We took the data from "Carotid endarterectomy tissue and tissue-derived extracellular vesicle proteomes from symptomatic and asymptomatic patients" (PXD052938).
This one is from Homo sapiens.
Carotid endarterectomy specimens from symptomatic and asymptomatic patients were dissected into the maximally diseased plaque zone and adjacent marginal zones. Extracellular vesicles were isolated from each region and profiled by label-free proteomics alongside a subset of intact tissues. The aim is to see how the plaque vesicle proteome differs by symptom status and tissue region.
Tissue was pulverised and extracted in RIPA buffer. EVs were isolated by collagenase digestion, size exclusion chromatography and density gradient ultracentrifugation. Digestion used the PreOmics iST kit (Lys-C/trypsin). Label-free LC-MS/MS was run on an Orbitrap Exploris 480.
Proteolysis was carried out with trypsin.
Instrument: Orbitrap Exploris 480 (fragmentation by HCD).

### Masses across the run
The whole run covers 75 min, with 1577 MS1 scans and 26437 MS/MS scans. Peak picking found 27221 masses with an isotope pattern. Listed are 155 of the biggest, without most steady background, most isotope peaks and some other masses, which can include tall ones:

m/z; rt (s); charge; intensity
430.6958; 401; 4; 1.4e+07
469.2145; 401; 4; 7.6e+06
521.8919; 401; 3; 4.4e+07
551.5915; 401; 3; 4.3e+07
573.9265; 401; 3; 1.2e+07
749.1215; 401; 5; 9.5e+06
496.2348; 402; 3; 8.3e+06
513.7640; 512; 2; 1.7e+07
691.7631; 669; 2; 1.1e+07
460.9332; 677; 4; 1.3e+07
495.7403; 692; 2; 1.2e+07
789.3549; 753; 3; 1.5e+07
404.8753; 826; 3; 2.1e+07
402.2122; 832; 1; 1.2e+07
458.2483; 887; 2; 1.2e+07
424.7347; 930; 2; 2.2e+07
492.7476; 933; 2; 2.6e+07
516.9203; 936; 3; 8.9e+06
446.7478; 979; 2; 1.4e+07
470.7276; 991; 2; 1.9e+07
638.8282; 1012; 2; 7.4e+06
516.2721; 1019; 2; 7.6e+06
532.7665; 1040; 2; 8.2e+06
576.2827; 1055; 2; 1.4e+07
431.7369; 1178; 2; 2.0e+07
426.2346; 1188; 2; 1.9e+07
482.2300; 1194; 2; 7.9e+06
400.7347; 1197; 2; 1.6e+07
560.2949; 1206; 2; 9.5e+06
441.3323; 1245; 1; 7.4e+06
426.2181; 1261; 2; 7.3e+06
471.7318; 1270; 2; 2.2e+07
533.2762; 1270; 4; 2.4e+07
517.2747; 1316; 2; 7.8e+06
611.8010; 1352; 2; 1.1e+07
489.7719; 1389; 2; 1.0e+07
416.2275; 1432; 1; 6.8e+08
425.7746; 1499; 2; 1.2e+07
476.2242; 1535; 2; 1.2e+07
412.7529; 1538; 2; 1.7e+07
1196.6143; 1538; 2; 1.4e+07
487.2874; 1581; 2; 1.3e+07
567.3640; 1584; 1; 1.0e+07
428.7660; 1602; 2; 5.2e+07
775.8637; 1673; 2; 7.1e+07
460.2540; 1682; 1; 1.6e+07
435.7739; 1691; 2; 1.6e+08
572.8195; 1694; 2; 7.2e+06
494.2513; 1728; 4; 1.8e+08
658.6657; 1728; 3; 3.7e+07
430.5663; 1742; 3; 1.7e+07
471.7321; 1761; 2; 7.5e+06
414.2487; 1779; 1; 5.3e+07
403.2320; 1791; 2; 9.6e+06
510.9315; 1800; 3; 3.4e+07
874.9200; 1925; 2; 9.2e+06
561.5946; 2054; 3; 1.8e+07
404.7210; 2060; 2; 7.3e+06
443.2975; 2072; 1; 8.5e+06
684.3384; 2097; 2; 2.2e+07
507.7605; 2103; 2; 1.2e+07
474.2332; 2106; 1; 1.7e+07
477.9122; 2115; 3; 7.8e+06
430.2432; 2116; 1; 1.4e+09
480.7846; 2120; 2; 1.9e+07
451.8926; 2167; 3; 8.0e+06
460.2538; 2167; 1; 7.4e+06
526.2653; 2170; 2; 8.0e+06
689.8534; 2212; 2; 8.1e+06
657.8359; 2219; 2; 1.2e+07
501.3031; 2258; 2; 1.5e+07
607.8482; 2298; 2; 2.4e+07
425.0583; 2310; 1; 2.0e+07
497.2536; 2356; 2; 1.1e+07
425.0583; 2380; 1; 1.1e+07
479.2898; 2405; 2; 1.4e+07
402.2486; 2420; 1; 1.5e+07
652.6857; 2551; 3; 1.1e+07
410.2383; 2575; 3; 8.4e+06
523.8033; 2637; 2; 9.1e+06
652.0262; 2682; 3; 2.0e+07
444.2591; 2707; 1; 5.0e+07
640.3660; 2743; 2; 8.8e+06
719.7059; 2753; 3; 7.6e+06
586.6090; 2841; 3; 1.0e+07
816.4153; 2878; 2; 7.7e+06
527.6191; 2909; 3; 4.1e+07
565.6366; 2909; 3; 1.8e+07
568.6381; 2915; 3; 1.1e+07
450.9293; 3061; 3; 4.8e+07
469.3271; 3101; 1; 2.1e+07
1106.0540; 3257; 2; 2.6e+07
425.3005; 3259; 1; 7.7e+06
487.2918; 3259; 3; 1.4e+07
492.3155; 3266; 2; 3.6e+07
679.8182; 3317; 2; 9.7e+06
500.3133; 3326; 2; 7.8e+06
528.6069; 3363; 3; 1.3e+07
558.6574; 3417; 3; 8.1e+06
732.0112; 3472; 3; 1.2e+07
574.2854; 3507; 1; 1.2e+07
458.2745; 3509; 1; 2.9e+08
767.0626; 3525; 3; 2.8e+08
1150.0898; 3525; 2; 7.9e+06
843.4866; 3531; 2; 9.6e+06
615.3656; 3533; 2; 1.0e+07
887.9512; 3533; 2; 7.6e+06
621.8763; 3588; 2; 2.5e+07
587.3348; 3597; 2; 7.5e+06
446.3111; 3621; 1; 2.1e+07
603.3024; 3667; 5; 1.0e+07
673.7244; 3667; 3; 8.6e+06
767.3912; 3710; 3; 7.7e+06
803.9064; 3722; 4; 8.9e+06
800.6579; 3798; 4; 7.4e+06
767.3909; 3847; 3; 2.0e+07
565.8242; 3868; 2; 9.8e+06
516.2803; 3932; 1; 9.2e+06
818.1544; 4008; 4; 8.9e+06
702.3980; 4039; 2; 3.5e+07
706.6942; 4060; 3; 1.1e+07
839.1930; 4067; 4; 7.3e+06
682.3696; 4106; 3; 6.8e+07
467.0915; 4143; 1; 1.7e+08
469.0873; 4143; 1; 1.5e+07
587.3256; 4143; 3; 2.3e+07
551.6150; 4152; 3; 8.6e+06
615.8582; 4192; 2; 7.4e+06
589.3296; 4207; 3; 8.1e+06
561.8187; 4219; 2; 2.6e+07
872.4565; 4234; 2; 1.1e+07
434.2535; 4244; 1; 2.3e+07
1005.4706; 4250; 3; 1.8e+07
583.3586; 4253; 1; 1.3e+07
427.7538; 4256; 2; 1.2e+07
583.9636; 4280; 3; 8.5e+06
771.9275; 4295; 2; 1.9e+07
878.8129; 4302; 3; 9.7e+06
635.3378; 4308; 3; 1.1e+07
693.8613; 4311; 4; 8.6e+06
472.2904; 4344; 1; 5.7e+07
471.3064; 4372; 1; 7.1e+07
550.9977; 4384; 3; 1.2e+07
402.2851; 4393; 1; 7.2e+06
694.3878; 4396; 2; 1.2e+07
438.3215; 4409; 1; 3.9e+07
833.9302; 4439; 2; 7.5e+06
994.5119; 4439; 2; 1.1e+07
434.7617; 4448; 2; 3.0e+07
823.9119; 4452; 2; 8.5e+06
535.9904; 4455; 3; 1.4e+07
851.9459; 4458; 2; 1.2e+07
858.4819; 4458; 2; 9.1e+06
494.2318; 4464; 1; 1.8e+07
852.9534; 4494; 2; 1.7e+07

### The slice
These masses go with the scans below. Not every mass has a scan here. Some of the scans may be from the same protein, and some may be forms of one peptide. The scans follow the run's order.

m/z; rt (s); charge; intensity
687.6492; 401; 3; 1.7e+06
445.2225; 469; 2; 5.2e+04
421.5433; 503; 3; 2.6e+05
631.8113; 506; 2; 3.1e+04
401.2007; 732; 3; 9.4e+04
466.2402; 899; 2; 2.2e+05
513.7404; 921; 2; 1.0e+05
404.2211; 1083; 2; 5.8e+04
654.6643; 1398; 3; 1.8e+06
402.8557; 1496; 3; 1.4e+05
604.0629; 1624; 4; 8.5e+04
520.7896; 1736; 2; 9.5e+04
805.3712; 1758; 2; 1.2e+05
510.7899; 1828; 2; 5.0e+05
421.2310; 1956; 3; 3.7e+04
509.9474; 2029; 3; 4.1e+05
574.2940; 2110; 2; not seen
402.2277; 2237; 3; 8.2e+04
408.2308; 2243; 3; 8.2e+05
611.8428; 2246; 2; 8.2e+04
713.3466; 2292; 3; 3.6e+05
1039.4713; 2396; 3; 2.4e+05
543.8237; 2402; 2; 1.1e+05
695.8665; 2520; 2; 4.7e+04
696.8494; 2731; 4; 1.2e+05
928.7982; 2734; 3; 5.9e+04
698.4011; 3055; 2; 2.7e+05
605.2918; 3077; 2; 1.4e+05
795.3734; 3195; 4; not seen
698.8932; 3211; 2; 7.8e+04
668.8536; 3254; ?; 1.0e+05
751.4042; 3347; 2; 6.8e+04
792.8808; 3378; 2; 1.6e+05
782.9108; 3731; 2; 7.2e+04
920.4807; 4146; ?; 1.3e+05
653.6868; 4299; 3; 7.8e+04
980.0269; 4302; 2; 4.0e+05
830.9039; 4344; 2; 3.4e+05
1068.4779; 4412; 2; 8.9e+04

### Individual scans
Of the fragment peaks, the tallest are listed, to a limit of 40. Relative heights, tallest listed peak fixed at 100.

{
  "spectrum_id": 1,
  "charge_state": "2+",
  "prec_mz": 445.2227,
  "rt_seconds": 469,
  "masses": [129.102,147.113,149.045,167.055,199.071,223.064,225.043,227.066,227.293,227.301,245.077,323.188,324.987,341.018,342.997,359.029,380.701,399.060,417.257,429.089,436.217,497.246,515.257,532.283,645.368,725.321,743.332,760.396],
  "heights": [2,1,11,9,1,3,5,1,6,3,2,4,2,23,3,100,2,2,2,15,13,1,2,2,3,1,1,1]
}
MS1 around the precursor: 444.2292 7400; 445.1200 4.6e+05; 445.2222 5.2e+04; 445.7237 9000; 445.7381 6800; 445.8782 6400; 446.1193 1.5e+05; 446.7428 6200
Peptide call: no peptide assigned

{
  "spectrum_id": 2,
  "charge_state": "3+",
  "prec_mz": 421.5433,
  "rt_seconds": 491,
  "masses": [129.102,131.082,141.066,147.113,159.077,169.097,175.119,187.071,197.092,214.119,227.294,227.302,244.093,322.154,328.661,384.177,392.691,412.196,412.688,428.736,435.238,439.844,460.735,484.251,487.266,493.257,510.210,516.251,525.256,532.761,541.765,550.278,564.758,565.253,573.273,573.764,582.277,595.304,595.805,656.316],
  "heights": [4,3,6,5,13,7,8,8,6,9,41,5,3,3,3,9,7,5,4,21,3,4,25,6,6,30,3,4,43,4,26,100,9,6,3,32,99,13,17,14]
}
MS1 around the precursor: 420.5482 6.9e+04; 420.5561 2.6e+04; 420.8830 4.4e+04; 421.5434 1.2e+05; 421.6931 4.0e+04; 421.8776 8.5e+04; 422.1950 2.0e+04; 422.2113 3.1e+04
Peptide call: VNEAREELM(ox)R
Estimated probability: 99%
From: ADP-ribosylation factor 1 (ARF1, P84077) (or a close relative)
Fragment assignments:
- 175.12: y1 +R
- 322.15: y2 +M(ox)
- 435.24: y3 +L
- 460.74: y7++
- 525.26: y8++ +E
- 582.28: y9++ +N
- 214.12: b2 +VN
- 428.74: y7-CH4SO++
- 493.26: y8-CH4SO++
- 516.25: y8-H2O++
- 550.28: y9-CH4SO++
- 573.27: y9-H2O++
- 573.76: y9-NH3++
- 197.09: b2-NH3

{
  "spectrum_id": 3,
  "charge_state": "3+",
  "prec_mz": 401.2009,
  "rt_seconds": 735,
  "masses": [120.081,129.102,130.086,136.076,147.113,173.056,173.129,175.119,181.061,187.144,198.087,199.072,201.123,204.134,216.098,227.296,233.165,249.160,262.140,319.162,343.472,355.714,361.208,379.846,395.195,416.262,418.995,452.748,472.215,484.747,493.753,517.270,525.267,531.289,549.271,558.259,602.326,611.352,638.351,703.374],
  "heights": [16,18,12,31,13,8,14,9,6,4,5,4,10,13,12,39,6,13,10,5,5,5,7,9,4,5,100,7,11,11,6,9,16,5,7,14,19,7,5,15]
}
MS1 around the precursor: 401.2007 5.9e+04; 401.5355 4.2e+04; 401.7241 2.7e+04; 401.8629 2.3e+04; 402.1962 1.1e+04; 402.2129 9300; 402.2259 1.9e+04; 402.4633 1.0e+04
Peptide call: SQEM(ox)VHLVN(deam)K
Estimated probability: 99%
From: CD44 antigen (CD44, P16070)
Fragment assignments:
- 147.11: y1 +K
- 262.14: y2 +N(deam)
- 361.21: y3 +V
- 611.35: y5 +HL
- 355.71: y6++ +V
- 493.75: y8++ +EM(ox)
- 216.10: b2 +SQ
- 129.10: y1-H2O
- 130.09: y1-NH3
- 484.75: y8-H2O++
- 549.27: y9-NH3++
- 198.09: b2-H2O
- 199.07: b2-NH3
- 395.20: precursor-H2O+++

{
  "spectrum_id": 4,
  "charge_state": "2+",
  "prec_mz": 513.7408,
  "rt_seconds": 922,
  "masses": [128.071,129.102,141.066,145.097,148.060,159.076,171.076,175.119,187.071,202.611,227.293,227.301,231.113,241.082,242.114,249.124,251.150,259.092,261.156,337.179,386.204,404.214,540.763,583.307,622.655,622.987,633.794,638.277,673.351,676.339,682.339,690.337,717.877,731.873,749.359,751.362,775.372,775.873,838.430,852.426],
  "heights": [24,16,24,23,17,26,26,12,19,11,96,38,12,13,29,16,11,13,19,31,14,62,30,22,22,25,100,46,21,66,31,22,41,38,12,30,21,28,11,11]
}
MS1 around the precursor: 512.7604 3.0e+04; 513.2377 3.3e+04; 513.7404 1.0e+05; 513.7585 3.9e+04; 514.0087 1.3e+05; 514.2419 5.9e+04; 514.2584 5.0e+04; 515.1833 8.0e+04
Peptide call: LHEEEIQE
Estimated probability: 70%
Alternative assignments: something unlisted (prob. 30%)
From: Vimentin (VIM, P08670), if the peptide is right
Fragment assignments:
- 148.06: y1 +E
- 251.15: b2 +LH
- 638.28: b5 +EEE
- 751.36: b6 +I
- 259.09: y2-NH3

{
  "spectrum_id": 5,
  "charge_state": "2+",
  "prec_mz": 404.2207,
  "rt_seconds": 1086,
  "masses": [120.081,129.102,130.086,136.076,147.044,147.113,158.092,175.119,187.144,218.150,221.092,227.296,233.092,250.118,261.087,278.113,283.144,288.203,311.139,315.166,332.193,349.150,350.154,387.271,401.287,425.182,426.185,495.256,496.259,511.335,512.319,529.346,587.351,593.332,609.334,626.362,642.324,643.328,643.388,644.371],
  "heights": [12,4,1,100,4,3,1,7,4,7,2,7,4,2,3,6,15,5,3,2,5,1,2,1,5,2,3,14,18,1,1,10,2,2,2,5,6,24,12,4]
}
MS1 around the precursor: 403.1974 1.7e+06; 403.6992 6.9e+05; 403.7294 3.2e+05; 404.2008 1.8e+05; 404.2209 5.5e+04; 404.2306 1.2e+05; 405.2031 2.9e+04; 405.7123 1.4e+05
Peptide call: YGAEIVR
Estimated probability: 98%
From: Carbohydrate sulfotransferase 14 (CHST14, Q8NCH0)
Fragment assignments:
- 175.12: y1 +R
- 387.27: y3 +IV
- 587.35: y5 +AE
- 644.37: y6 +G
- 221.09: b2 +YG
- 158.09: y1-NH3
- 626.36: y6-H2O
- 136.08: imm. Y

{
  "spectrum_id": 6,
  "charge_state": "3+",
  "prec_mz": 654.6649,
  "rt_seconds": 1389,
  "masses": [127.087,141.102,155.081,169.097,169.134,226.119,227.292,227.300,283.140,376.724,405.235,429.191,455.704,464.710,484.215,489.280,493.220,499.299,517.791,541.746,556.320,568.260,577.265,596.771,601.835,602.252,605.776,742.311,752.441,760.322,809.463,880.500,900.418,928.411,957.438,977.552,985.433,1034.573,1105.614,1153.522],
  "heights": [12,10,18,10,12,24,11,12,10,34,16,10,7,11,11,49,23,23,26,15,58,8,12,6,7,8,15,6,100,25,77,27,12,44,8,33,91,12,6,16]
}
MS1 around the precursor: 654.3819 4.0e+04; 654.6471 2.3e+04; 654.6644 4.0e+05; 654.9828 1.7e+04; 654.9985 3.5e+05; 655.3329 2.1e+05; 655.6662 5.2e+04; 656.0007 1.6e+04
Peptide call: SGDRGETGPAGPAGPVGPVGAR
Estimated probability: 90%
From: Collagen alpha-1(I) chain (COL1A1, P02452)
Fragment assignments:
- 499.30: y5
- 556.32: y6 +G
- 752.44: y8 +PV
- 376.72: y8++
- 809.46: y9 +G
- 405.24: y9++
- 880.50: y10 +A
- 977.55: y11 +P
- 489.28: y11++
- 1034.57: y12 +G
- 517.79: y12++
- 1105.61: y13 +A
- 601.84: y14++ +P
- 602.25: b6
- 760.32: b8 +TG
- 429.19: b9++ +P
- 928.41: b10 +A
- 464.71: b10++
- 985.43: b11 +G
- 493.22: b11++
- 541.75: b12++ +P
- 1153.52: b13 +A
- 577.27: b13++
- 605.78: b14++ +G
- 742.31: b8-H2O
- 455.70: b10-H2O++
- 484.22: b11-H2O++
- 568.26: b13-H2O++
- 596.77: b14-H2O++
- 900.42: a10
- 957.44: a11
- 127.09: GP-CO internal
- 141.10: PA-CO internal
- 155.08: GP internal
- 169.10: PA internal
- 226.12: GPA internal
- 283.14: GPAG internal

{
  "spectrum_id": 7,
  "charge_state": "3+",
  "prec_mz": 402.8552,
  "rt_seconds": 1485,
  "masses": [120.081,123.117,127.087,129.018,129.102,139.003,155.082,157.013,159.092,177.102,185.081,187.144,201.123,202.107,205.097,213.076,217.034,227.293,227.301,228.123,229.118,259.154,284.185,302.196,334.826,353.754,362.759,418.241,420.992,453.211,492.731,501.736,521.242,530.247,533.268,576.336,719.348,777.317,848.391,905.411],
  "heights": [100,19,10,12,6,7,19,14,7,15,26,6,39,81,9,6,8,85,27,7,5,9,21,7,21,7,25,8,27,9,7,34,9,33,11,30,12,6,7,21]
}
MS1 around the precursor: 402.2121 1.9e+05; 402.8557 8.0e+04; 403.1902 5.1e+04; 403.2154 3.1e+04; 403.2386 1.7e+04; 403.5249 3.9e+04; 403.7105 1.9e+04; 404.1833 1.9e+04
Peptide call: FGPGEWDDRK
Estimated probability: 99%
From: Protein lifeguard 3 (TMBIM1, Q969X1)
Fragment assignments:
- 418.24: y3 +DRK
- 533.27: y4 +D
- 719.35: y5 +W
- 848.39: y6 +E
- 905.41: y7 +G
- 453.21: y7++
- 501.74: y8++ +P
- 334.83: y8+++
- 530.25: y9++ +G
- 205.10: b2 +FG
- 129.10: y1-H2O
- 492.73: y8-H2O++
- 521.24: y9-H2O++
- 177.10: a2
- 120.08: imm. F
- 159.09: imm. W

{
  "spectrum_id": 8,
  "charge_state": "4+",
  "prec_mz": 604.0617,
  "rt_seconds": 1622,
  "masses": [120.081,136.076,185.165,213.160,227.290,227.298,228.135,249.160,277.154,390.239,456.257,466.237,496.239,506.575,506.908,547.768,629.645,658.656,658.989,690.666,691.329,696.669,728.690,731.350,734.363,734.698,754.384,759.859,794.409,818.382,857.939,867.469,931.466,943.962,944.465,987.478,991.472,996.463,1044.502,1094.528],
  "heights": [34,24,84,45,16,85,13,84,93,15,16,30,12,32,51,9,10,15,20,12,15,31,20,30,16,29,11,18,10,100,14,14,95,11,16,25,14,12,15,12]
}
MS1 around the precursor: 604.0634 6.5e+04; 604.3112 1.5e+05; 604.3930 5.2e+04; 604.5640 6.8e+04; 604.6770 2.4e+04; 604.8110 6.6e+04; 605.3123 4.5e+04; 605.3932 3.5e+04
Peptide call: LVINSGN(deam)GAVEDRKPSGLNGEASK
Estimated probability: 35%
Alternative assignments: LVINSGNGAVEDRKPSGLN(deam)GEASK (prob. 10%); something unlisted (prob. 55%)
These differ only in where the modification sits.
From: CD44 antigen (CD44, P16070), if the peptide is right
Fragment assignments, assuming the first:
- 857.94: y17++
- 943.96: y19++ +GN(deam)
- 629.65: y19+++
- 987.48: y20++ +S
- 658.66: y20+++
- 1044.50: y21++ +N
- 696.67: y21+++
- 734.36: y22+++ +I
- 213.16: b2 +LV
- 185.17: a2
- 228.14: GAV internal
- 658.99: y20+++ isotope
- 734.70: y22+++ isotope
- 944.47: y19++ isotope

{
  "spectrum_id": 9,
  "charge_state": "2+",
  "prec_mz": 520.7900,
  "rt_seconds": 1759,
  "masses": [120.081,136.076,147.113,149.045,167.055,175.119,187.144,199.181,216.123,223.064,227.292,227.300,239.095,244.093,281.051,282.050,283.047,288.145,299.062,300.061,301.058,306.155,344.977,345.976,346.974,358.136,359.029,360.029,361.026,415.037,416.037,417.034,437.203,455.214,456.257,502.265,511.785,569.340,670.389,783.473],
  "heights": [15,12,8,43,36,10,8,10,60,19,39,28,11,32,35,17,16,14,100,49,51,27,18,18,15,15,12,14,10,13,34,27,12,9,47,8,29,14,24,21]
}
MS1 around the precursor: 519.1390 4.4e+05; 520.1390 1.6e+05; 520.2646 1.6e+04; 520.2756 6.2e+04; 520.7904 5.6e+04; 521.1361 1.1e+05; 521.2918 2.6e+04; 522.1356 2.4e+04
Peptide call: QEITLPPSR
Estimated probability: 99%
From: Cell surface glycoprotein MUC18 (MCAM, P43121)
Fragment assignments:
- 175.12: y1 +R
- 456.26: y4 +PPS
- 569.34: y5 +L
- 670.39: y6 +T
- 783.47: y7 +I
- 455.21: b4-NH3
- 511.79: precursor-H2O++

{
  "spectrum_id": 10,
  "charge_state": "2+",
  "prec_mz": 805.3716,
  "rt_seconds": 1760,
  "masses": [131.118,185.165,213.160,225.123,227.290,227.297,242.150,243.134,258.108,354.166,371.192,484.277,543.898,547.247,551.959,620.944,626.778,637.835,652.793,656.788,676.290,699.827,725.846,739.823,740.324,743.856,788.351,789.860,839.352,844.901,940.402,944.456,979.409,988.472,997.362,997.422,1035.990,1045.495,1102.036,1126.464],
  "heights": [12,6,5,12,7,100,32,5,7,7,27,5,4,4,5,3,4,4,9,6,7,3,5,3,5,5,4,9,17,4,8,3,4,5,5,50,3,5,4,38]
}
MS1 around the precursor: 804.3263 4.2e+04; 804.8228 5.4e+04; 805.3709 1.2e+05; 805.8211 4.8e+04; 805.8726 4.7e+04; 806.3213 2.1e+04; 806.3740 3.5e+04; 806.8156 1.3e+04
Peptide call: LQELEGTYEENER
Estimated probability: 99%
From: Laminin subunit beta-2 (LAMB2, P55268)
Fragment assignments:
- 547.25: y4
- 676.29: y5 +E
- 839.35: y6 +Y
- 940.40: y7 +T
- 997.42: y8 +G
- 1126.46: y9 +E
- 242.15: b2 +LQ
- 371.19: b3 +E
- 484.28: b4 +L
- 979.41: y8-H2O
- 739.82: y12-H2O++
- 225.12: b2-NH3
- 354.17: b3-NH3
- 243.13: EL internal
- 258.11: QE internal
- 740.32: y12-H2O++ isotope

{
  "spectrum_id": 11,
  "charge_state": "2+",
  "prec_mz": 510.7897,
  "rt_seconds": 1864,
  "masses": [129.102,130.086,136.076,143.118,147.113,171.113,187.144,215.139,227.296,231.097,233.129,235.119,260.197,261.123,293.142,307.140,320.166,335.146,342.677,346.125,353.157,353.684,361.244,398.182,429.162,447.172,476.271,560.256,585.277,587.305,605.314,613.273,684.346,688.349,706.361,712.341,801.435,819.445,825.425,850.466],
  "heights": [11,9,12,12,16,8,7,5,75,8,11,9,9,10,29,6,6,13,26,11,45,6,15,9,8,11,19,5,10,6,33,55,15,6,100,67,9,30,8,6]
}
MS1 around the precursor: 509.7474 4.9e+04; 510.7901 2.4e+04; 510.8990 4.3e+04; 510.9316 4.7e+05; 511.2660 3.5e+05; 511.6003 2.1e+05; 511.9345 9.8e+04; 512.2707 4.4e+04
Peptide call: AVEIYIQGK
Estimated probability: 90%
From: Voltage-dependent calcium channel subunit alpha-2/delta-1 (CACNA2D1, P54289)
Fragment assignments:
- 147.11: y1 +K
- 850.47: y7
- 171.11: b2 +AV
- 129.10: y1-H2O
- 130.09: y1-NH3
- 143.12: a2
- 136.08: imm. Y
Probable co-eluting peptide: SQHPYVLTEDTLK, 3+, precursor 510.93. Ions: y2 260.20, b3 353.16, y3 361.24, y4 476.27, y5 605.31, b5 613.27, y6 706.36, b6 712.34, y7 819.45, b7 825.43

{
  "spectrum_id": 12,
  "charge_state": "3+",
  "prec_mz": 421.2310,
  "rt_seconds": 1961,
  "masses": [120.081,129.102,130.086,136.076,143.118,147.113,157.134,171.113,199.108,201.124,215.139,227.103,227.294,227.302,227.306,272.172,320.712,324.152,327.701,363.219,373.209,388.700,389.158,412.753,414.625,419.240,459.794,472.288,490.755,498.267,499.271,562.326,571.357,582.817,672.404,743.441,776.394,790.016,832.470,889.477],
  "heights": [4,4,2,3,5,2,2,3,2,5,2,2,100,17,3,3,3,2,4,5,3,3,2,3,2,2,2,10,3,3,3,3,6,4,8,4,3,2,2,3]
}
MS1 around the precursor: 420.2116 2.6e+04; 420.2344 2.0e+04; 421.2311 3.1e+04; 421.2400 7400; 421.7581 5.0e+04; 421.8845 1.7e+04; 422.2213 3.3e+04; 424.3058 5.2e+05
Peptide call: PALHIEDLPEK
Estimated probability: 90%
From: Guanine nucleotide-binding protein G(I)/G(S)/G(O) subunit gamma-11 (GNG11, P61952)
Fragment assignments:
- 147.11: y1 +K
- 373.21: y3 +PE
- 490.76: y8++
- 582.82: y10++ +AL
- 419.24: b4
- 776.39: b7 +IED
- 388.70: b7++
- 889.48: b8 +L
- 129.10: y1-H2O
- 130.09: y1-NH3

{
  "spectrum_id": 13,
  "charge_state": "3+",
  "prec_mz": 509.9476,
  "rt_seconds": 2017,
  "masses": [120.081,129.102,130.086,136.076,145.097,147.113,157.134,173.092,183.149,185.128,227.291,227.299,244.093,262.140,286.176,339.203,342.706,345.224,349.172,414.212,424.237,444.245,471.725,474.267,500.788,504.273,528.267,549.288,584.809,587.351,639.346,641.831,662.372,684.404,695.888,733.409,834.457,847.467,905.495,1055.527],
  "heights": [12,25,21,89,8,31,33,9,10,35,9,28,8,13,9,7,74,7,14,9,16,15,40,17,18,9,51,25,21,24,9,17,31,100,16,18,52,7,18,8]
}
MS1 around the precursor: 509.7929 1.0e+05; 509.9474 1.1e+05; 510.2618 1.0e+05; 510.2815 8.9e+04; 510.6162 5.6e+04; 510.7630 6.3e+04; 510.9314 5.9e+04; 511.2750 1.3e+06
Peptide call: HLREYQDLLNVK
Estimated probability: 99%
From: Vimentin (VIM, P08670) (or a close relative)
Fragment assignments:
- 147.11: y1 +K
- 639.35: y10++
- 695.89: y11++ +L
- 414.21: b6++
- 471.73: b7++ +D
- 1055.53: b8 +L
- 528.27: b8++
- 584.81: b9++ +L
- 641.83: b10++ +N
- 129.10: y1-H2O
- 130.09: y1-NH3
- 504.27: precursor-NH3+++
- 244.09: QD internal
- 136.08: imm. Y

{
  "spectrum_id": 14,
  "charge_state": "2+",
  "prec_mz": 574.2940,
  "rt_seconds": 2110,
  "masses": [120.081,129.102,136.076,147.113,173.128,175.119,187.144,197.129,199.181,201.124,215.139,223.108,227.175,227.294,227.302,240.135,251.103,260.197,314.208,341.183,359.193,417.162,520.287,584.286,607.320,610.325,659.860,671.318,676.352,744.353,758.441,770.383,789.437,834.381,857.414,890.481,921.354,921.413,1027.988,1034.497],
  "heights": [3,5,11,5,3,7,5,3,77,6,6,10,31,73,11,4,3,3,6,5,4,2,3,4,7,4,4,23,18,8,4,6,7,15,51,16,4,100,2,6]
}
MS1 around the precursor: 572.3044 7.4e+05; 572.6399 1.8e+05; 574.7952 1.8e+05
Peptide call: LISYSYM(ox)VR
Estimated probability: 99%
From: Epoxide hydrolase 1 (EPHX1, P07099)
Fragment assignments:
- 175.12: y1 +R
- 584.29: y4 +YM(ox)V
- 671.32: y5 +S
- 834.38: y6 +Y
- 921.41: y7 +S
- 1034.50: y8 +I
- 227.18: b2 +LI
- 314.21: b3 +S
- 520.29: y4-CH4SO
- 607.32: y5-CH4SO
- 770.38: y6-CH4SO
- 857.41: y7-CH4SO
- 199.18: a2
- 173.13: IS-CO internal
- 201.12: IS internal
- 223.11: SY-CO internal
- 251.10: SY internal
- 136.08: imm. Y

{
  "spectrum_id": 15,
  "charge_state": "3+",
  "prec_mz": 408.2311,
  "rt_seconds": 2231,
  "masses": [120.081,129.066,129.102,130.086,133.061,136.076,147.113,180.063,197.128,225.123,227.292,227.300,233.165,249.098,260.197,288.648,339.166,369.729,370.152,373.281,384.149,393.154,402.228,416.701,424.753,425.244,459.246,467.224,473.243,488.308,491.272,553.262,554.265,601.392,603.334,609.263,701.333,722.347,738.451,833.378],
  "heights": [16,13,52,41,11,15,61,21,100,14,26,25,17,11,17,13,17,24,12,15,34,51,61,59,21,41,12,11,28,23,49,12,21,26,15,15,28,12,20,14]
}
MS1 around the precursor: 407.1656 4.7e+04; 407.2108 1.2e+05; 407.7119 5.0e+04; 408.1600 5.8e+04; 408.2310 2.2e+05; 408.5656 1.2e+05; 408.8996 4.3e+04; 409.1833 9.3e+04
Peptide call: QLDQHLDLLK
Estimated probability: 99%
From: Laminin subunit beta-2 (LAMB2, P55268)
Fragment assignments:
- 147.11: y1 +K
- 260.20: y2 +L
- 373.28: y3 +L
- 488.31: y4 +D
- 601.39: y5 +L
- 738.45: y6 +H
- 369.73: y6++
- 491.27: y8++ +DQ
- 129.10: y1-H2O
- 130.09: y1-NH3
- 424.75: y7-H2O++
- 425.24: y7-NH3++
- 225.12: b2-NH3
- 339.17: b3-H2O
- 467.22: b4-H2O
- 833.38: b7-NH3
- 416.70: b7-H2O++
- 473.24: b8-H2O++
- 402.23: precursor-H2O+++

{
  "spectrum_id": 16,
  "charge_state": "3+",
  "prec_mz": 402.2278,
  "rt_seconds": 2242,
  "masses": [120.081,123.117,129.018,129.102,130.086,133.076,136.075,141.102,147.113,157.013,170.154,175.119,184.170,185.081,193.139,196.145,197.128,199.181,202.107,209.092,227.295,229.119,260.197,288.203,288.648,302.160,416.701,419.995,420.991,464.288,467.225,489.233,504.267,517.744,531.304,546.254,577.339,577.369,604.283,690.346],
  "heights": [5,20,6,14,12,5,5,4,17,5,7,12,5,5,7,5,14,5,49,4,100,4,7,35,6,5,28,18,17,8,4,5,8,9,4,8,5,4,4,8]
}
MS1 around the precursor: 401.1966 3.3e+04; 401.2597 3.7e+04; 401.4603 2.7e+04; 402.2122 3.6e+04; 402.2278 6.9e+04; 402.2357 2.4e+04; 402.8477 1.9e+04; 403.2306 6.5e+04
Peptide call: QLDQHLD(-h2o)LLK
Estimated probability: 20%
Alternative assignments: QLD(-h2o)QHLDLLK (prob. 15%); something unlisted (prob. 65%)
These differ only in where the modification sits.
From: Laminin subunit beta-2 (LAMB2, P55268), if the peptide is right
Fragment assignments, assuming the first:
- 147.11: y1 +K
- 260.20: y2 +L
- 416.70: b7++
- 129.10: y1-H2O
- 130.09: y1-NH3
- 467.23: b4-H2O
- 604.28: b5-H2O

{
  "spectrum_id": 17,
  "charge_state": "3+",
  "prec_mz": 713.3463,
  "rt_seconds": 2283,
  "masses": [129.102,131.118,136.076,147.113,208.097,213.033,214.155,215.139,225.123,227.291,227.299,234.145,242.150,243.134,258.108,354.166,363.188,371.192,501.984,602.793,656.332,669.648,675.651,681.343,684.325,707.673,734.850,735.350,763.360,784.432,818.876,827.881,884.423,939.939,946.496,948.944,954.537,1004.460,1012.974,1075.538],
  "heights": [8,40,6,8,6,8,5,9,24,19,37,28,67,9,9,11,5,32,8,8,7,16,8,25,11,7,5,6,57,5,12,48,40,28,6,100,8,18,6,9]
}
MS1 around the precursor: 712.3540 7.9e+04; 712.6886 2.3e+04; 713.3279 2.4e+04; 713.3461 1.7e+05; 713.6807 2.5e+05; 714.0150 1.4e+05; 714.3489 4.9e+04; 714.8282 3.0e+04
Against scan 10, the neutral mass is about 528.29 Da heavier. Recurring here: scan 10's b2 and b3. Moved by the same mass: that scan's y4 to 1075.54 (y9 here).
Peptide call: LQELEGTYEENERALESK
Estimated probability: 99%
From: Laminin subunit beta-2 (LAMB2, P55268)
Fragment assignments:
- 147.11: y1 +K
- 234.15: y2 +S
- 363.19: y3 +E
- 946.50: y8
- 1075.54: y9 +E
- 602.79: y10++ +E
- 684.33: y11++ +Y
- 734.85: y12++ +T
- 763.36: y13++ +G
- 827.88: y14++ +E
- 884.42: y15++ +L
- 948.94: y16++ +E
- 1012.97: y17++ +Q
- 675.65: y17+++
- 242.15: b2 +LQ
- 371.19: b3 +E
- 129.10: y1-H2O
- 818.88: y14-H2O++
- 939.94: y16-H2O++
- 1004.46: y17-NH3++
- 225.12: b2-NH3
- 354.17: b3-NH3
- 214.16: a2
- 707.67: precursor-NH3+++
- 215.14: EL-CO internal
- 243.13: EL internal
- 258.11: QE internal
- 136.08: imm. Y
- 735.35: y12++ isotope

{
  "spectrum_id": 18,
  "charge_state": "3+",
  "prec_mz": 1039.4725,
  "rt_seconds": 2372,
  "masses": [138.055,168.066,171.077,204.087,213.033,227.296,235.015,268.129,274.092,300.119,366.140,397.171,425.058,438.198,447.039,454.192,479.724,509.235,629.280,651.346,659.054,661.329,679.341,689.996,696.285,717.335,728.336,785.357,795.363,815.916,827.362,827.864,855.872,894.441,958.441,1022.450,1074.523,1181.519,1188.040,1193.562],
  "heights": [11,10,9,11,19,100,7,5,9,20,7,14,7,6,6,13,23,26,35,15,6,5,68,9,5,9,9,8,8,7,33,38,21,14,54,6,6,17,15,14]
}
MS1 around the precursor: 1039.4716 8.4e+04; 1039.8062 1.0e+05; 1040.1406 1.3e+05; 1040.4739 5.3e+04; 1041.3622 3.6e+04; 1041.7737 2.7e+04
Peptide call: GLP(ox)GP(ox)PGAP(ox)GPQGFQGPP(ox)GEP(ox)GEP(ox)GASGPM(ox)GPR
Estimated probability: 20%
Alternative assignments: GLP(ox)GPP(ox)GAP(ox)GPQGFQGP(ox)PGEP(ox)GEP(ox)GASGPM(ox)GPR (prob. 20%); something unlisted (prob. 60%)
These differ only in where the modification sits.
From: Collagen alpha-1(I) chain (COL1A1, P02452), if the peptide is right
Fragment assignments, assuming the first:
- 717.34: y7
- 958.44: y10 +P(ox)GA
- 479.72: y10++
- 629.28: y13++ +P(ox)GE
- 827.36: y17++
- 855.87: y18++ +G
- 679.34: b8
- 1074.52: b12
- 894.44: y10-CH4SO
- 795.36: y17-CH4SO++
- 661.33: b8-H2O
- 651.35: a8
- 268.13: GP(ox)P internal
- 300.12: P(ox)GE internal
- 397.17: PP(ox)GE internal
- 438.20: P(ox)GP(ox)PG internal
- 509.24: P(ox)GP(ox)PGA internal
- 827.86: y17++ isotope

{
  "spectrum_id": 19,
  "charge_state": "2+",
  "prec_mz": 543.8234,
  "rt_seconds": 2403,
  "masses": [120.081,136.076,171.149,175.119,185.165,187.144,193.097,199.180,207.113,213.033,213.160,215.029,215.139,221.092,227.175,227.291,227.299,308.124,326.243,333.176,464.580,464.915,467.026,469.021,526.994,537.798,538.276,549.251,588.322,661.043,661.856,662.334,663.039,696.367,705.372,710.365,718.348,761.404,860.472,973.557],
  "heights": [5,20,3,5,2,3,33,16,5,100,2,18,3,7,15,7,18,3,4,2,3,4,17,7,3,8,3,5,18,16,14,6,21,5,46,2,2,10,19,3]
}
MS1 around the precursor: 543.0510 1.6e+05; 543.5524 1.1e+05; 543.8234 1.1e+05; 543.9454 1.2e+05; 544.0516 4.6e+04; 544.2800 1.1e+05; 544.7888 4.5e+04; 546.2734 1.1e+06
Peptide call: ILVVITDGEK
Estimated probability: 99%
From: Integrin alpha-M (ITGAM, P11215)
Fragment assignments:
- 333.18: y3 +GEK
- 549.25: y5 +TD
- 662.33: y6 +I
- 761.40: y7 +V
- 860.47: y8 +V
- 973.56: y9 +L
- 227.18: b2 +IL
- 326.24: b3 +V
- 199.18: a2

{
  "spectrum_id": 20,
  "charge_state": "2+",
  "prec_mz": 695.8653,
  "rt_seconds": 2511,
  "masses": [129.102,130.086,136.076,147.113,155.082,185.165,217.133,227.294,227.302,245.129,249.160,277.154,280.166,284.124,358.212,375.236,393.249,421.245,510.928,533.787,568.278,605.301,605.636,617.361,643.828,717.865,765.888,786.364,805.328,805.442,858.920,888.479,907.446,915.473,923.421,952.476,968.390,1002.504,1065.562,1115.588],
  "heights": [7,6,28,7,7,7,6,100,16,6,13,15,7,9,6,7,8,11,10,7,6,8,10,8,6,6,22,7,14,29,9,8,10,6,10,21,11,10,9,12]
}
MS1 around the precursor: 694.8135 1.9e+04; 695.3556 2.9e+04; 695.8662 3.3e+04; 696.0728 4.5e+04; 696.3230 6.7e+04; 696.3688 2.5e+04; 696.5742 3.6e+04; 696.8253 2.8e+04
Peptide call: EPVIM(ox)STLETVR
Estimated probability: 90%
From: Dystrophin (DMD, P11532)
Fragment assignments:
- 375.24: y3 +TVR
- 617.36: y5 +LE
- 805.44: y7 +ST
- 952.48: y8 +M(ox)
- 1065.56: y9 +I
- 358.21: y3-NH3
- 888.48: y8-CH4SO
- 421.25: b4-H2O
- 568.28: b5-H2O
Probable co-eluting peptide: AYFHNGDYPGEPFILHHSTSYNSK, 4+, precursor 696.07. Ions: y1 147.11, y7 786.36, b7 805.33, y8 923.42, b8 968.39

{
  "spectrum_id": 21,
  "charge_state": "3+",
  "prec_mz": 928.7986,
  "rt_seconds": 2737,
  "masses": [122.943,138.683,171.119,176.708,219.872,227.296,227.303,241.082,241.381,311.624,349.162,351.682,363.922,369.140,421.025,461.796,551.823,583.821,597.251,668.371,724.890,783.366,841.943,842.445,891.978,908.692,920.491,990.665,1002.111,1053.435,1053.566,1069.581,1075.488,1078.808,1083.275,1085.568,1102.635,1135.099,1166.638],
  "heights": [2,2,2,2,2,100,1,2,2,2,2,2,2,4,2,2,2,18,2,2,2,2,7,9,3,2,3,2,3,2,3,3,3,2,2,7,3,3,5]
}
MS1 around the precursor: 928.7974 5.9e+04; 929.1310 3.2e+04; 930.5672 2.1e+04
Peptide call: EEQEVAM(ox)LGVPHNPAPPM(ox)STVIHIR
Estimated probability: 90%
From: Interferon-induced transmembrane protein 2 (IFITM2, Q01629)
Fragment assignments:
- 1069.58: y9
- 1166.64: y10 +P
- 583.82: y10++
- 724.89: y13++ +NPA
- 841.94: y15++ +PH
- 1085.57: y20++
- 1135.10: y21++ +V
- 1102.64: y10-CH4SO
- 551.82: y10-CH4SO++
- 1053.57: y20-CH4SO++
- 241.08: b2-H2O
- 369.14: b3-H2O
- 597.25: b5-H2O
- 349.16: PHN internal
- 842.45: y15++ isotope

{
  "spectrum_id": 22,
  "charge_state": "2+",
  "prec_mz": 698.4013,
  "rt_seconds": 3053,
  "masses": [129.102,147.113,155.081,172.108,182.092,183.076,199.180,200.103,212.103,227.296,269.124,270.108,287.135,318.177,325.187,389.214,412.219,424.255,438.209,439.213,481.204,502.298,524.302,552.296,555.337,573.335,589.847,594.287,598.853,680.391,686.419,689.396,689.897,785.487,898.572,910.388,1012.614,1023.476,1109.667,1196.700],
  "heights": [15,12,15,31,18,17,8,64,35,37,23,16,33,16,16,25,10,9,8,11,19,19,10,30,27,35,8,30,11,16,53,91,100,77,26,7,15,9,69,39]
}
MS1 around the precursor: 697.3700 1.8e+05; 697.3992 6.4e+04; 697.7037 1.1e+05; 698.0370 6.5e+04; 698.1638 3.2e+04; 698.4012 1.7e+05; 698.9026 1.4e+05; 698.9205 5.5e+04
Peptide call: QASPNIVIALAGNK
Estimated probability: 99%
From: Ras-related protein Rab-5C (RAB5C, P51148)
Fragment assignments:
- 147.11: y1 +K
- 318.18: y3 +GN
- 389.21: y4 +A
- 502.30: y5 +L
- 573.34: y6 +A
- 686.42: y7 +I
- 785.49: y8 +V
- 898.57: y9 +I
- 1012.61: y10 +N
- 1109.67: y11 +P
- 555.34: y11++
- 1196.70: y12 +S
- 598.85: y12++
- 200.10: b2 +QA
- 287.14: b3 +S
- 129.10: y1-H2O
- 589.85: y12-H2O++
- 182.09: b2-H2O
- 183.08: b2-NH3
- 269.12: b3-H2O
- 270.11: b3-NH3
- 481.20: b5-NH3
- 594.29: b6-NH3
- 172.11: a2
- 689.40: precursor-H2O++
- 212.10: PN internal
- 325.19: PNI internal
- 412.22: SPNI internal
- 424.26: PNIV internal
- 689.90: precursor-H2O++ isotope

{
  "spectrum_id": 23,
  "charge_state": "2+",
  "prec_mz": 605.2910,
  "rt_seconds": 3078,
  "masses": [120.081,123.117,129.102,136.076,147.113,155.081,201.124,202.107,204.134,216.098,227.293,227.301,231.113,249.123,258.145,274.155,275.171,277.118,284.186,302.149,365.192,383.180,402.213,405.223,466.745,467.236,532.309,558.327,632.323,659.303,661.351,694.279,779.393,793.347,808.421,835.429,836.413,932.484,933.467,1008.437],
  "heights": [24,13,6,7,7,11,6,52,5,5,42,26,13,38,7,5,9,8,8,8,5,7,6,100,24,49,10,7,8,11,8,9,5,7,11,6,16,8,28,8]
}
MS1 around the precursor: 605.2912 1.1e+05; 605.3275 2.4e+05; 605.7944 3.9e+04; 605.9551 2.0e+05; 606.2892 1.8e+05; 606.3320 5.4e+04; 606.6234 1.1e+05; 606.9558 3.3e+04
Peptide call: EFPGFLEN(deam)QK
Estimated probability: 90%
From: Protein S100-A10 (S100A10, P60903)
Fragment assignments:
- 147.11: y1 +K
- 275.17: y2 +Q
- 632.32: y5 +LEN(deam)
- 779.39: y6 +F
- 836.41: y7 +G
- 933.47: y8 +P
- 467.24: y8++
- 277.12: b2 +EF
- 129.10: y1-H2O
- 258.15: y2-NH3
- 249.12: a2
- 302.15: FPG internal
- 659.30: PGFLEN(deam) internal
- 120.08: imm. F

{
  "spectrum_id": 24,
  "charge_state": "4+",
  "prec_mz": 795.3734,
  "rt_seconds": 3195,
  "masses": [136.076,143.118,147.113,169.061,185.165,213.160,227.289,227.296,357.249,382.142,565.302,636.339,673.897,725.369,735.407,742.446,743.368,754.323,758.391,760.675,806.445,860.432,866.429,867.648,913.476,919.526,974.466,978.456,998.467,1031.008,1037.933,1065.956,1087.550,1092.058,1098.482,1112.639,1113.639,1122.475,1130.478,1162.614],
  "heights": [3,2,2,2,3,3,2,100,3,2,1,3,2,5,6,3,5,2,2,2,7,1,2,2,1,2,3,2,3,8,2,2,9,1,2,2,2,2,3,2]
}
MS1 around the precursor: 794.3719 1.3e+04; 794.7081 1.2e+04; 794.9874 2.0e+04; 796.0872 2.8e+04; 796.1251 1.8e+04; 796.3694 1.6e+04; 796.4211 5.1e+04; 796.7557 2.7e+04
Peptide call: GQDM(diox)ETEAHQNKLEEMINELAVAM(ox)TAVK
Estimated probability: 20%
Alternative assignments: GQDMETEAHQNKLEEM(diox)INELAVAM(ox)TAVK (prob. 15%); something unlisted (prob. 65%)
These differ only in where the modification sits.
From: Transmembrane emp24 domain-containing protein 2 (TMED2, Q15363), if the peptide is right
Fragment assignments, assuming the first:
- 147.11: y1 +K
- 565.30: y5
- 636.34: y6 +A
- 735.41: y7 +V
- 806.45: y8 +A
- 919.53: y9 +L
- 1162.61: y11 +NE
- 998.47: y26+++
- 1065.96: b18++
- 1130.48: b19++ +E
- 742.45: y8-CH4SO
- 169.06: b2-NH3

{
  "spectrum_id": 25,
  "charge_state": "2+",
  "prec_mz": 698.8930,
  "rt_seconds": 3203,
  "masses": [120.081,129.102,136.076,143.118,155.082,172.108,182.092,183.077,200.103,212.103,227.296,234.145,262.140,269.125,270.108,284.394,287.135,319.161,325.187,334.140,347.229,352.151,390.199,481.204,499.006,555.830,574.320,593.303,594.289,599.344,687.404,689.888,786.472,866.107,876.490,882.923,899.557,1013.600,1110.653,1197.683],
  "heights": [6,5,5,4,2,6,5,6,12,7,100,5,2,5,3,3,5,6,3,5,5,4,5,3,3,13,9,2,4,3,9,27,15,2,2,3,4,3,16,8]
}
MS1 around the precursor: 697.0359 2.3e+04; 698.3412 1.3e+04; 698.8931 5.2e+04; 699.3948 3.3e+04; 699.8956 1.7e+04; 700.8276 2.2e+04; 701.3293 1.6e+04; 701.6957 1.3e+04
Relative to scan 22, the neutral mass is about 0.98 Da heavier. The peaks in common include that scan's b2 and b3. Moved by the same mass: scan 22's y3 to 319.16, y4 to 390.20, y6 to 574.32, y7 to 687.40, y8 to 786.47.
Peptide call: QASPNIVIALAGN(deam)K
Estimated probability: 99%
From: Ras-related protein Rab-5C (RAB5C, P51148)
Fragment assignments:
- 262.14: y2 +N(deam)K
- 319.16: y3 +G
- 390.20: y4 +A
- 574.32: y6 +AL
- 687.40: y7 +I
- 786.47: y8 +V
- 899.56: y9 +I
- 1013.60: y10 +N
- 1110.65: y11 +P
- 555.83: y11++
- 1197.68: y12 +S
- 599.34: y12++
- 200.10: b2 +QA
- 287.14: b3 +S
- 129.10: y1-H2O
- 182.09: b2-H2O
- 183.08: b2-NH3
- 269.13: b3-H2O
- 270.11: b3-NH3
- 481.20: b5-NH3
- 593.30: b6-H2O
- 594.29: b6-NH3
- 876.49: b9-H2O
- 172.11: a2
- 689.89: precursor-H2O++
- 212.10: PN internal
- 325.19: PNI internal

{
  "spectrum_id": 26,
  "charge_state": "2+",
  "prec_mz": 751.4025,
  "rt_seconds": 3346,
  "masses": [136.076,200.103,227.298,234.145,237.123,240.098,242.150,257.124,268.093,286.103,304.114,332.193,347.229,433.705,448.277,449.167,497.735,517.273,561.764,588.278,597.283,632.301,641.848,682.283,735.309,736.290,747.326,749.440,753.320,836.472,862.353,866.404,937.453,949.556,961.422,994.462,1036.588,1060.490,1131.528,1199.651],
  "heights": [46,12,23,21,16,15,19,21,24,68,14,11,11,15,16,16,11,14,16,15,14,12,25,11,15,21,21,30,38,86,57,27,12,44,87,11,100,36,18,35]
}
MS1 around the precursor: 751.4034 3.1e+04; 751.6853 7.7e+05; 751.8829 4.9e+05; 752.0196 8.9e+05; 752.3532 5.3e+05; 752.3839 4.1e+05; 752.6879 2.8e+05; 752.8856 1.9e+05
Peptide call: no confident match

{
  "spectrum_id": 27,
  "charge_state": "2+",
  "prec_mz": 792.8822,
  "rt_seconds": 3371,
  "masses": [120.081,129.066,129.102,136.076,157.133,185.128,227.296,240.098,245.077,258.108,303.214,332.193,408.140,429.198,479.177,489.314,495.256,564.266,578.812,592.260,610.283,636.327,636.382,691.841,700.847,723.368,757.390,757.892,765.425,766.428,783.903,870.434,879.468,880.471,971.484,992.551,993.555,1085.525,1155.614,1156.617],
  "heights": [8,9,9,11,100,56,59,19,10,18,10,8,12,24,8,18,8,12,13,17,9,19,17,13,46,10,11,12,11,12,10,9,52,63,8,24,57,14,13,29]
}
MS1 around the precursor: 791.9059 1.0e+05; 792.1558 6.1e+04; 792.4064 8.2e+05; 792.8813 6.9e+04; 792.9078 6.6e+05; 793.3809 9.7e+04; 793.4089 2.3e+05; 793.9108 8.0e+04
Peptide call: EQLENTFLDYANK
Estimated probability: 90%
From: Calcium homeostasis modulator protein 5 (CALHM5, Q8N5C1)
Fragment assignments:
- 332.19: y3 +ANK
- 495.26: y4 +Y
- 610.28: y5 +D
- 723.37: y6 +L
- 870.43: y7 +F
- 971.48: y8 +T
- 1085.53: y9 +N
- 258.11: b2 +EQ
- 129.10: y1-H2O
- 240.10: b2-H2O
- 120.08: imm. F
- 136.08: imm. Y
Probable co-eluting peptide: AIEDYINEFSVRK, 2+, precursor 792.41. Ions: b2 185.13, y2 303.21, b4 429.20, y4 489.31, b5 592.26, y5 636.38, y6 765.43, y7 879.47, y8 992.55, y9 1155.61

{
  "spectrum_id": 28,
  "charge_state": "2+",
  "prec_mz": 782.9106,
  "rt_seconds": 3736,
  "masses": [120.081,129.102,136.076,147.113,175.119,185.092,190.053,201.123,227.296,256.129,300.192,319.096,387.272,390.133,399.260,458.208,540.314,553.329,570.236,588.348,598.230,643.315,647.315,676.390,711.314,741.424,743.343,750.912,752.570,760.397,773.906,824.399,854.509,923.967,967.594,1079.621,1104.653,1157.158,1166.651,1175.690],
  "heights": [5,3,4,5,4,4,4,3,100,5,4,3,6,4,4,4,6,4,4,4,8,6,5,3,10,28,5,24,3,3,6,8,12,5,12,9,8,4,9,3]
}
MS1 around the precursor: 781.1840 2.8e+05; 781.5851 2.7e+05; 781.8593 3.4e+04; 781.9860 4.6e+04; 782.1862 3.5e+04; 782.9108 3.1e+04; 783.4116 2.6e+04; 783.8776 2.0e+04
Peptide call: (ac)-M(ox)EAAHLLPAADVLR
Estimated probability: 99%
From: Sarcoplasmic/endoplasmic reticulum calcium ATPase 3 (ATP2A3, Q93084)
Fragment assignments:
- 175.12: y1 +R
- 387.27: y3 +VL
- 741.42: y7
- 854.51: y8 +L
- 967.59: y9 +L
- 1104.65: y10 +H
- 1175.69: y11 +A
- 588.35: y11++
- 190.05: b1 +(ac)-M(ox)
- 319.10: b2 +E
- 390.13: b3 +A
- 598.23: b5 +AH
- 711.31: b6 +L
- 824.40: b7 +L
- 647.32: b6-CH4SO
- 760.40: b7-CH4SO
- 570.24: a5
- 750.91: precursor-CH4SO++
- 773.91: precursor-H2O++

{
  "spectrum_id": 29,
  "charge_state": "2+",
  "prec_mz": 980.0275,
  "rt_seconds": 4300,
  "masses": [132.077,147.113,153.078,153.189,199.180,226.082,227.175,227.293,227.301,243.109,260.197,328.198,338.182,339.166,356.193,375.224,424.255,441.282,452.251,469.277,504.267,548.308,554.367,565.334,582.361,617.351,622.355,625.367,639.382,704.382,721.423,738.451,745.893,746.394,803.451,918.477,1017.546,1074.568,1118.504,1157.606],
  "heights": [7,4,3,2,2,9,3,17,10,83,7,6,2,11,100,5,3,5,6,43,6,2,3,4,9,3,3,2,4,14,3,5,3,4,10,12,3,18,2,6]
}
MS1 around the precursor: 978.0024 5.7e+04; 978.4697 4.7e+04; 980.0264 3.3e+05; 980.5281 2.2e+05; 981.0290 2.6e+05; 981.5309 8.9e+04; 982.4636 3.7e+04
Peptide call: NQLILGVM(ox)GVDVSLEDIK
Estimated probability: 99%
From: Voltage-dependent calcium channel subunit alpha-2/delta-1 (CACNA2D1, P54289)
Fragment assignments:
- 147.11: y1 +K
- 260.20: y2 +I
- 375.22: y3 +D
- 504.27: y4 +E
- 617.35: y5 +L
- 704.38: y6 +S
- 803.45: y7 +V
- 918.48: y8 +D
- 1017.55: y9 +V
- 1074.57: y10 +G
- 745.89: y14++
- 243.11: b2 +NQ
- 356.19: b3 +L
- 469.28: b4 +I
- 582.36: b5 +L
- 639.38: b6 +G
- 738.45: b7 +V
- 1157.61: y11-CH4SO
- 226.08: b2-NH3
- 338.18: b3-H2O
- 339.17: b3-NH3
- 452.25: b4-NH3
- 565.33: b5-NH3
- 622.36: b6-NH3
- 721.42: b7-NH3
- 328.20: a3
- 441.28: a4
- 554.37: a5
- 199.18: LI-CO internal
- 227.18: LI internal
- 746.39: y14++ isotope

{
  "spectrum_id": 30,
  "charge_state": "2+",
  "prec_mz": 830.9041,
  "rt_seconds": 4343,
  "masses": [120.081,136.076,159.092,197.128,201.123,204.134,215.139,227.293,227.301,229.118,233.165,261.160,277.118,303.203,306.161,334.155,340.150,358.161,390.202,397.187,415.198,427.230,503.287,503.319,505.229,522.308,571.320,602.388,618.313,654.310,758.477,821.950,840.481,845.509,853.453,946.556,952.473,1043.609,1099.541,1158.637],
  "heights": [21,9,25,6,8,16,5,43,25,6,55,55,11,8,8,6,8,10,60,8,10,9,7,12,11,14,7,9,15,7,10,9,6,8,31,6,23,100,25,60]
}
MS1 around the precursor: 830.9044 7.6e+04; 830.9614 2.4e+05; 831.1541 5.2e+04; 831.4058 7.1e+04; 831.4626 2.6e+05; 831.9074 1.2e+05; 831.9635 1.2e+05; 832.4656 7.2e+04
Peptide call: EVWFFGLQYQDTK
Estimated probability: 90%
From: Moesin (MSN, P26038)
Fragment assignments:
- 654.31: y5
- 952.47: y8 +GLQ
- 1099.54: y9 +F
- 229.12: b2 +EV
- 415.20: b3 +W
- 397.19: b3-H2O
- 201.12: a2
- 120.08: imm. F
- 136.08: imm. Y
- 159.09: imm. W
Probable co-eluting peptide: LFEIDPTSGVVSLVGK, 2+, precursor 830.96. Ions: y2 204.13, b2 261.16, y3 303.20, b3 390.20, b4 503.29, y5 503.32, y6 602.39, b5 618.31, y8 758.48, y9 845.51, y10 946.56, y11 1043.61, y12 1158.64

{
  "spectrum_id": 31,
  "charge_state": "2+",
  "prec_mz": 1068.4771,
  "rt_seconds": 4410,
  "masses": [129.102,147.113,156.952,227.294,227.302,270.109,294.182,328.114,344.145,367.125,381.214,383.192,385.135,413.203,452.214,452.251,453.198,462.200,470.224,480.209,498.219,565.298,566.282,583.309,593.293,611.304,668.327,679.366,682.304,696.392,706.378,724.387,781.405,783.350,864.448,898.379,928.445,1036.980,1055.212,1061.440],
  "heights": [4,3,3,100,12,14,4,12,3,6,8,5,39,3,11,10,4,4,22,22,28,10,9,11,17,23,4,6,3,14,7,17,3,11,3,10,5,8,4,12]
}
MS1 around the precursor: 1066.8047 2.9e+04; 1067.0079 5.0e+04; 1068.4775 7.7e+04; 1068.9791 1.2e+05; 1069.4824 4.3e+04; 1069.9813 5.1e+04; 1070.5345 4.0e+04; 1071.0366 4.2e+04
Peptide call: GPDDILLGM(ox)FYDTDDASFK
Estimated probability: 99%
From: Isoform 2 of Lymphocyte antigen 75 (LY75, O60449-2) (or a close relative)
Fragment assignments:
- 147.11: y1 +K
- 294.18: y2 +F
- 381.21: y3 +S
- 452.25: y4 +A
- 682.30: y6 +DD
- 783.35: y7 +T
- 898.38: y8 +D
- 1061.44: y9 +Y
- 270.11: b3 +GPD
- 385.14: b4 +D
- 498.22: b5 +I
- 611.30: b6 +L
- 724.39: b7 +L
- 781.41: b8 +G
- 928.45: b9 +M(ox)
- 129.10: y1-H2O
- 367.13: b4-H2O
- 480.21: b5-H2O
- 593.29: b6-H2O
- 706.38: b7-H2O
- 864.45: b9-CH4SO
- 470.22: a5
- 583.31: a6
- 696.39: a7
- 328.11: PDD internal
- 344.15: DDI internal

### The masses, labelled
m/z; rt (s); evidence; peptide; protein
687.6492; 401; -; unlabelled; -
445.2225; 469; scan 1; unlabelled; -
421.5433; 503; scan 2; VNEAREELM(ox)R; ARF1 (or a close relative)
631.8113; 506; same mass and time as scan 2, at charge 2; VNEAREELM(ox)R; ARF1 (or a close relative)
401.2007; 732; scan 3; SQEM(ox)VHLVN(deam)K; CD44
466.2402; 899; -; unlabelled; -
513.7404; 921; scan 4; LHEEEIQE (uncertain); VIM, if the peptide is right
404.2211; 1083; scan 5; YGAEIVR; CHST14
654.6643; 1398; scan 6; SGDRGETGPAGPAGPVGPVGAR; COL1A1
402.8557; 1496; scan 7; FGPGEWDDRK; TMBIM1
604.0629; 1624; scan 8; LVINSGN(deam)GAVEDRKPSGLNGEASK (only a guess); CD44, if the peptide is right
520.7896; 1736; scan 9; QEITLPPSR; MCAM
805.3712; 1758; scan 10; LQELEGTYEENER; LAMB2
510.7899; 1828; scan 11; AVEIYIQGK; CACNA2D1
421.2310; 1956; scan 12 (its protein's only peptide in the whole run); PALHIEDLPEK; GNG11 (rests on one peptide)
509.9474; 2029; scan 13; HLREYQDLLNVK; VIM (or a close relative)
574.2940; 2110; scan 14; LISYSYM(ox)VR; EPHX1
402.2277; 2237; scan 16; QLDQHLD(-h2o)LLK (only a guess); LAMB2, if the peptide is right
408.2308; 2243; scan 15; QLDQHLDLLK; LAMB2
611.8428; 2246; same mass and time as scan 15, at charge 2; QLDQHLDLLK; LAMB2
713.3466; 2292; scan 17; LQELEGTYEENERALESK; LAMB2
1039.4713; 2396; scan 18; GLP(ox)GP(ox)PGAP(ox)GPQGFQGPP(ox)GEP(ox)GEP(ox)GASGPM(ox)GPR (only a guess); COL1A1, if the peptide is right
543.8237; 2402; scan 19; ILVVITDGEK; ITGAM
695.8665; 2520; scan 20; EPVIM(ox)STLETVR; DMD
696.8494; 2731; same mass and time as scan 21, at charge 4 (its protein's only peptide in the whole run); EEQEVAM(ox)LGVPHNPAPPM(ox)STVIHIR; IFITM2 (rests on one peptide)
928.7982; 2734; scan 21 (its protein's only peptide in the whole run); EEQEVAM(ox)LGVPHNPAPPM(ox)STVIHIR; IFITM2 (rests on one peptide)
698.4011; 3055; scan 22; QASPNIVIALAGNK; RAB5C
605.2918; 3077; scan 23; EFPGFLEN(deam)QK; S100A10
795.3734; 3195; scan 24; GQDM(diox)ETEAHQNKLEEMINELAVAM(ox)TAVK (only a guess); TMED2, if the peptide is right
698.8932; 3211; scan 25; QASPNIVIALAGN(deam)K; RAB5C
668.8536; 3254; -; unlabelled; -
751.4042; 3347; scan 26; unlabelled; -
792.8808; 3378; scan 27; EQLENTFLDYANK; CALHM5
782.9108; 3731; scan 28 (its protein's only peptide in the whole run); (ac)-M(ox)EAAHLLPAADVLR; ATP2A3 (rests on one peptide)
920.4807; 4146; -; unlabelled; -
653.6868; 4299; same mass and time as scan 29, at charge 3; NQLILGVM(ox)GVDVSLEDIK; CACNA2D1
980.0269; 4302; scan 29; NQLILGVM(ox)GVDVSLEDIK; CACNA2D1
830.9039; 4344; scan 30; EVWFFGLQYQDTK; MSN
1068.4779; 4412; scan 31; GPDDILLGM(ox)FYDTDDASFK; LY75 (or a close relative)

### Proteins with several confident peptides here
- Scans 10, 15 and 17: 3 peptides of Laminin subunit beta-2 (LAMB2, P55268). These scans cover residues 1313-1322 and 1752-1769 of its 1798 residues. Scan 16 may belong here too.
- Scans 11 and 29: 2 peptides of Voltage-dependent calcium channel subunit alpha-2/delta-1 (CACNA2D1, P54289). These scans cover residues 481-498 and 797-805 of its 1103 residues.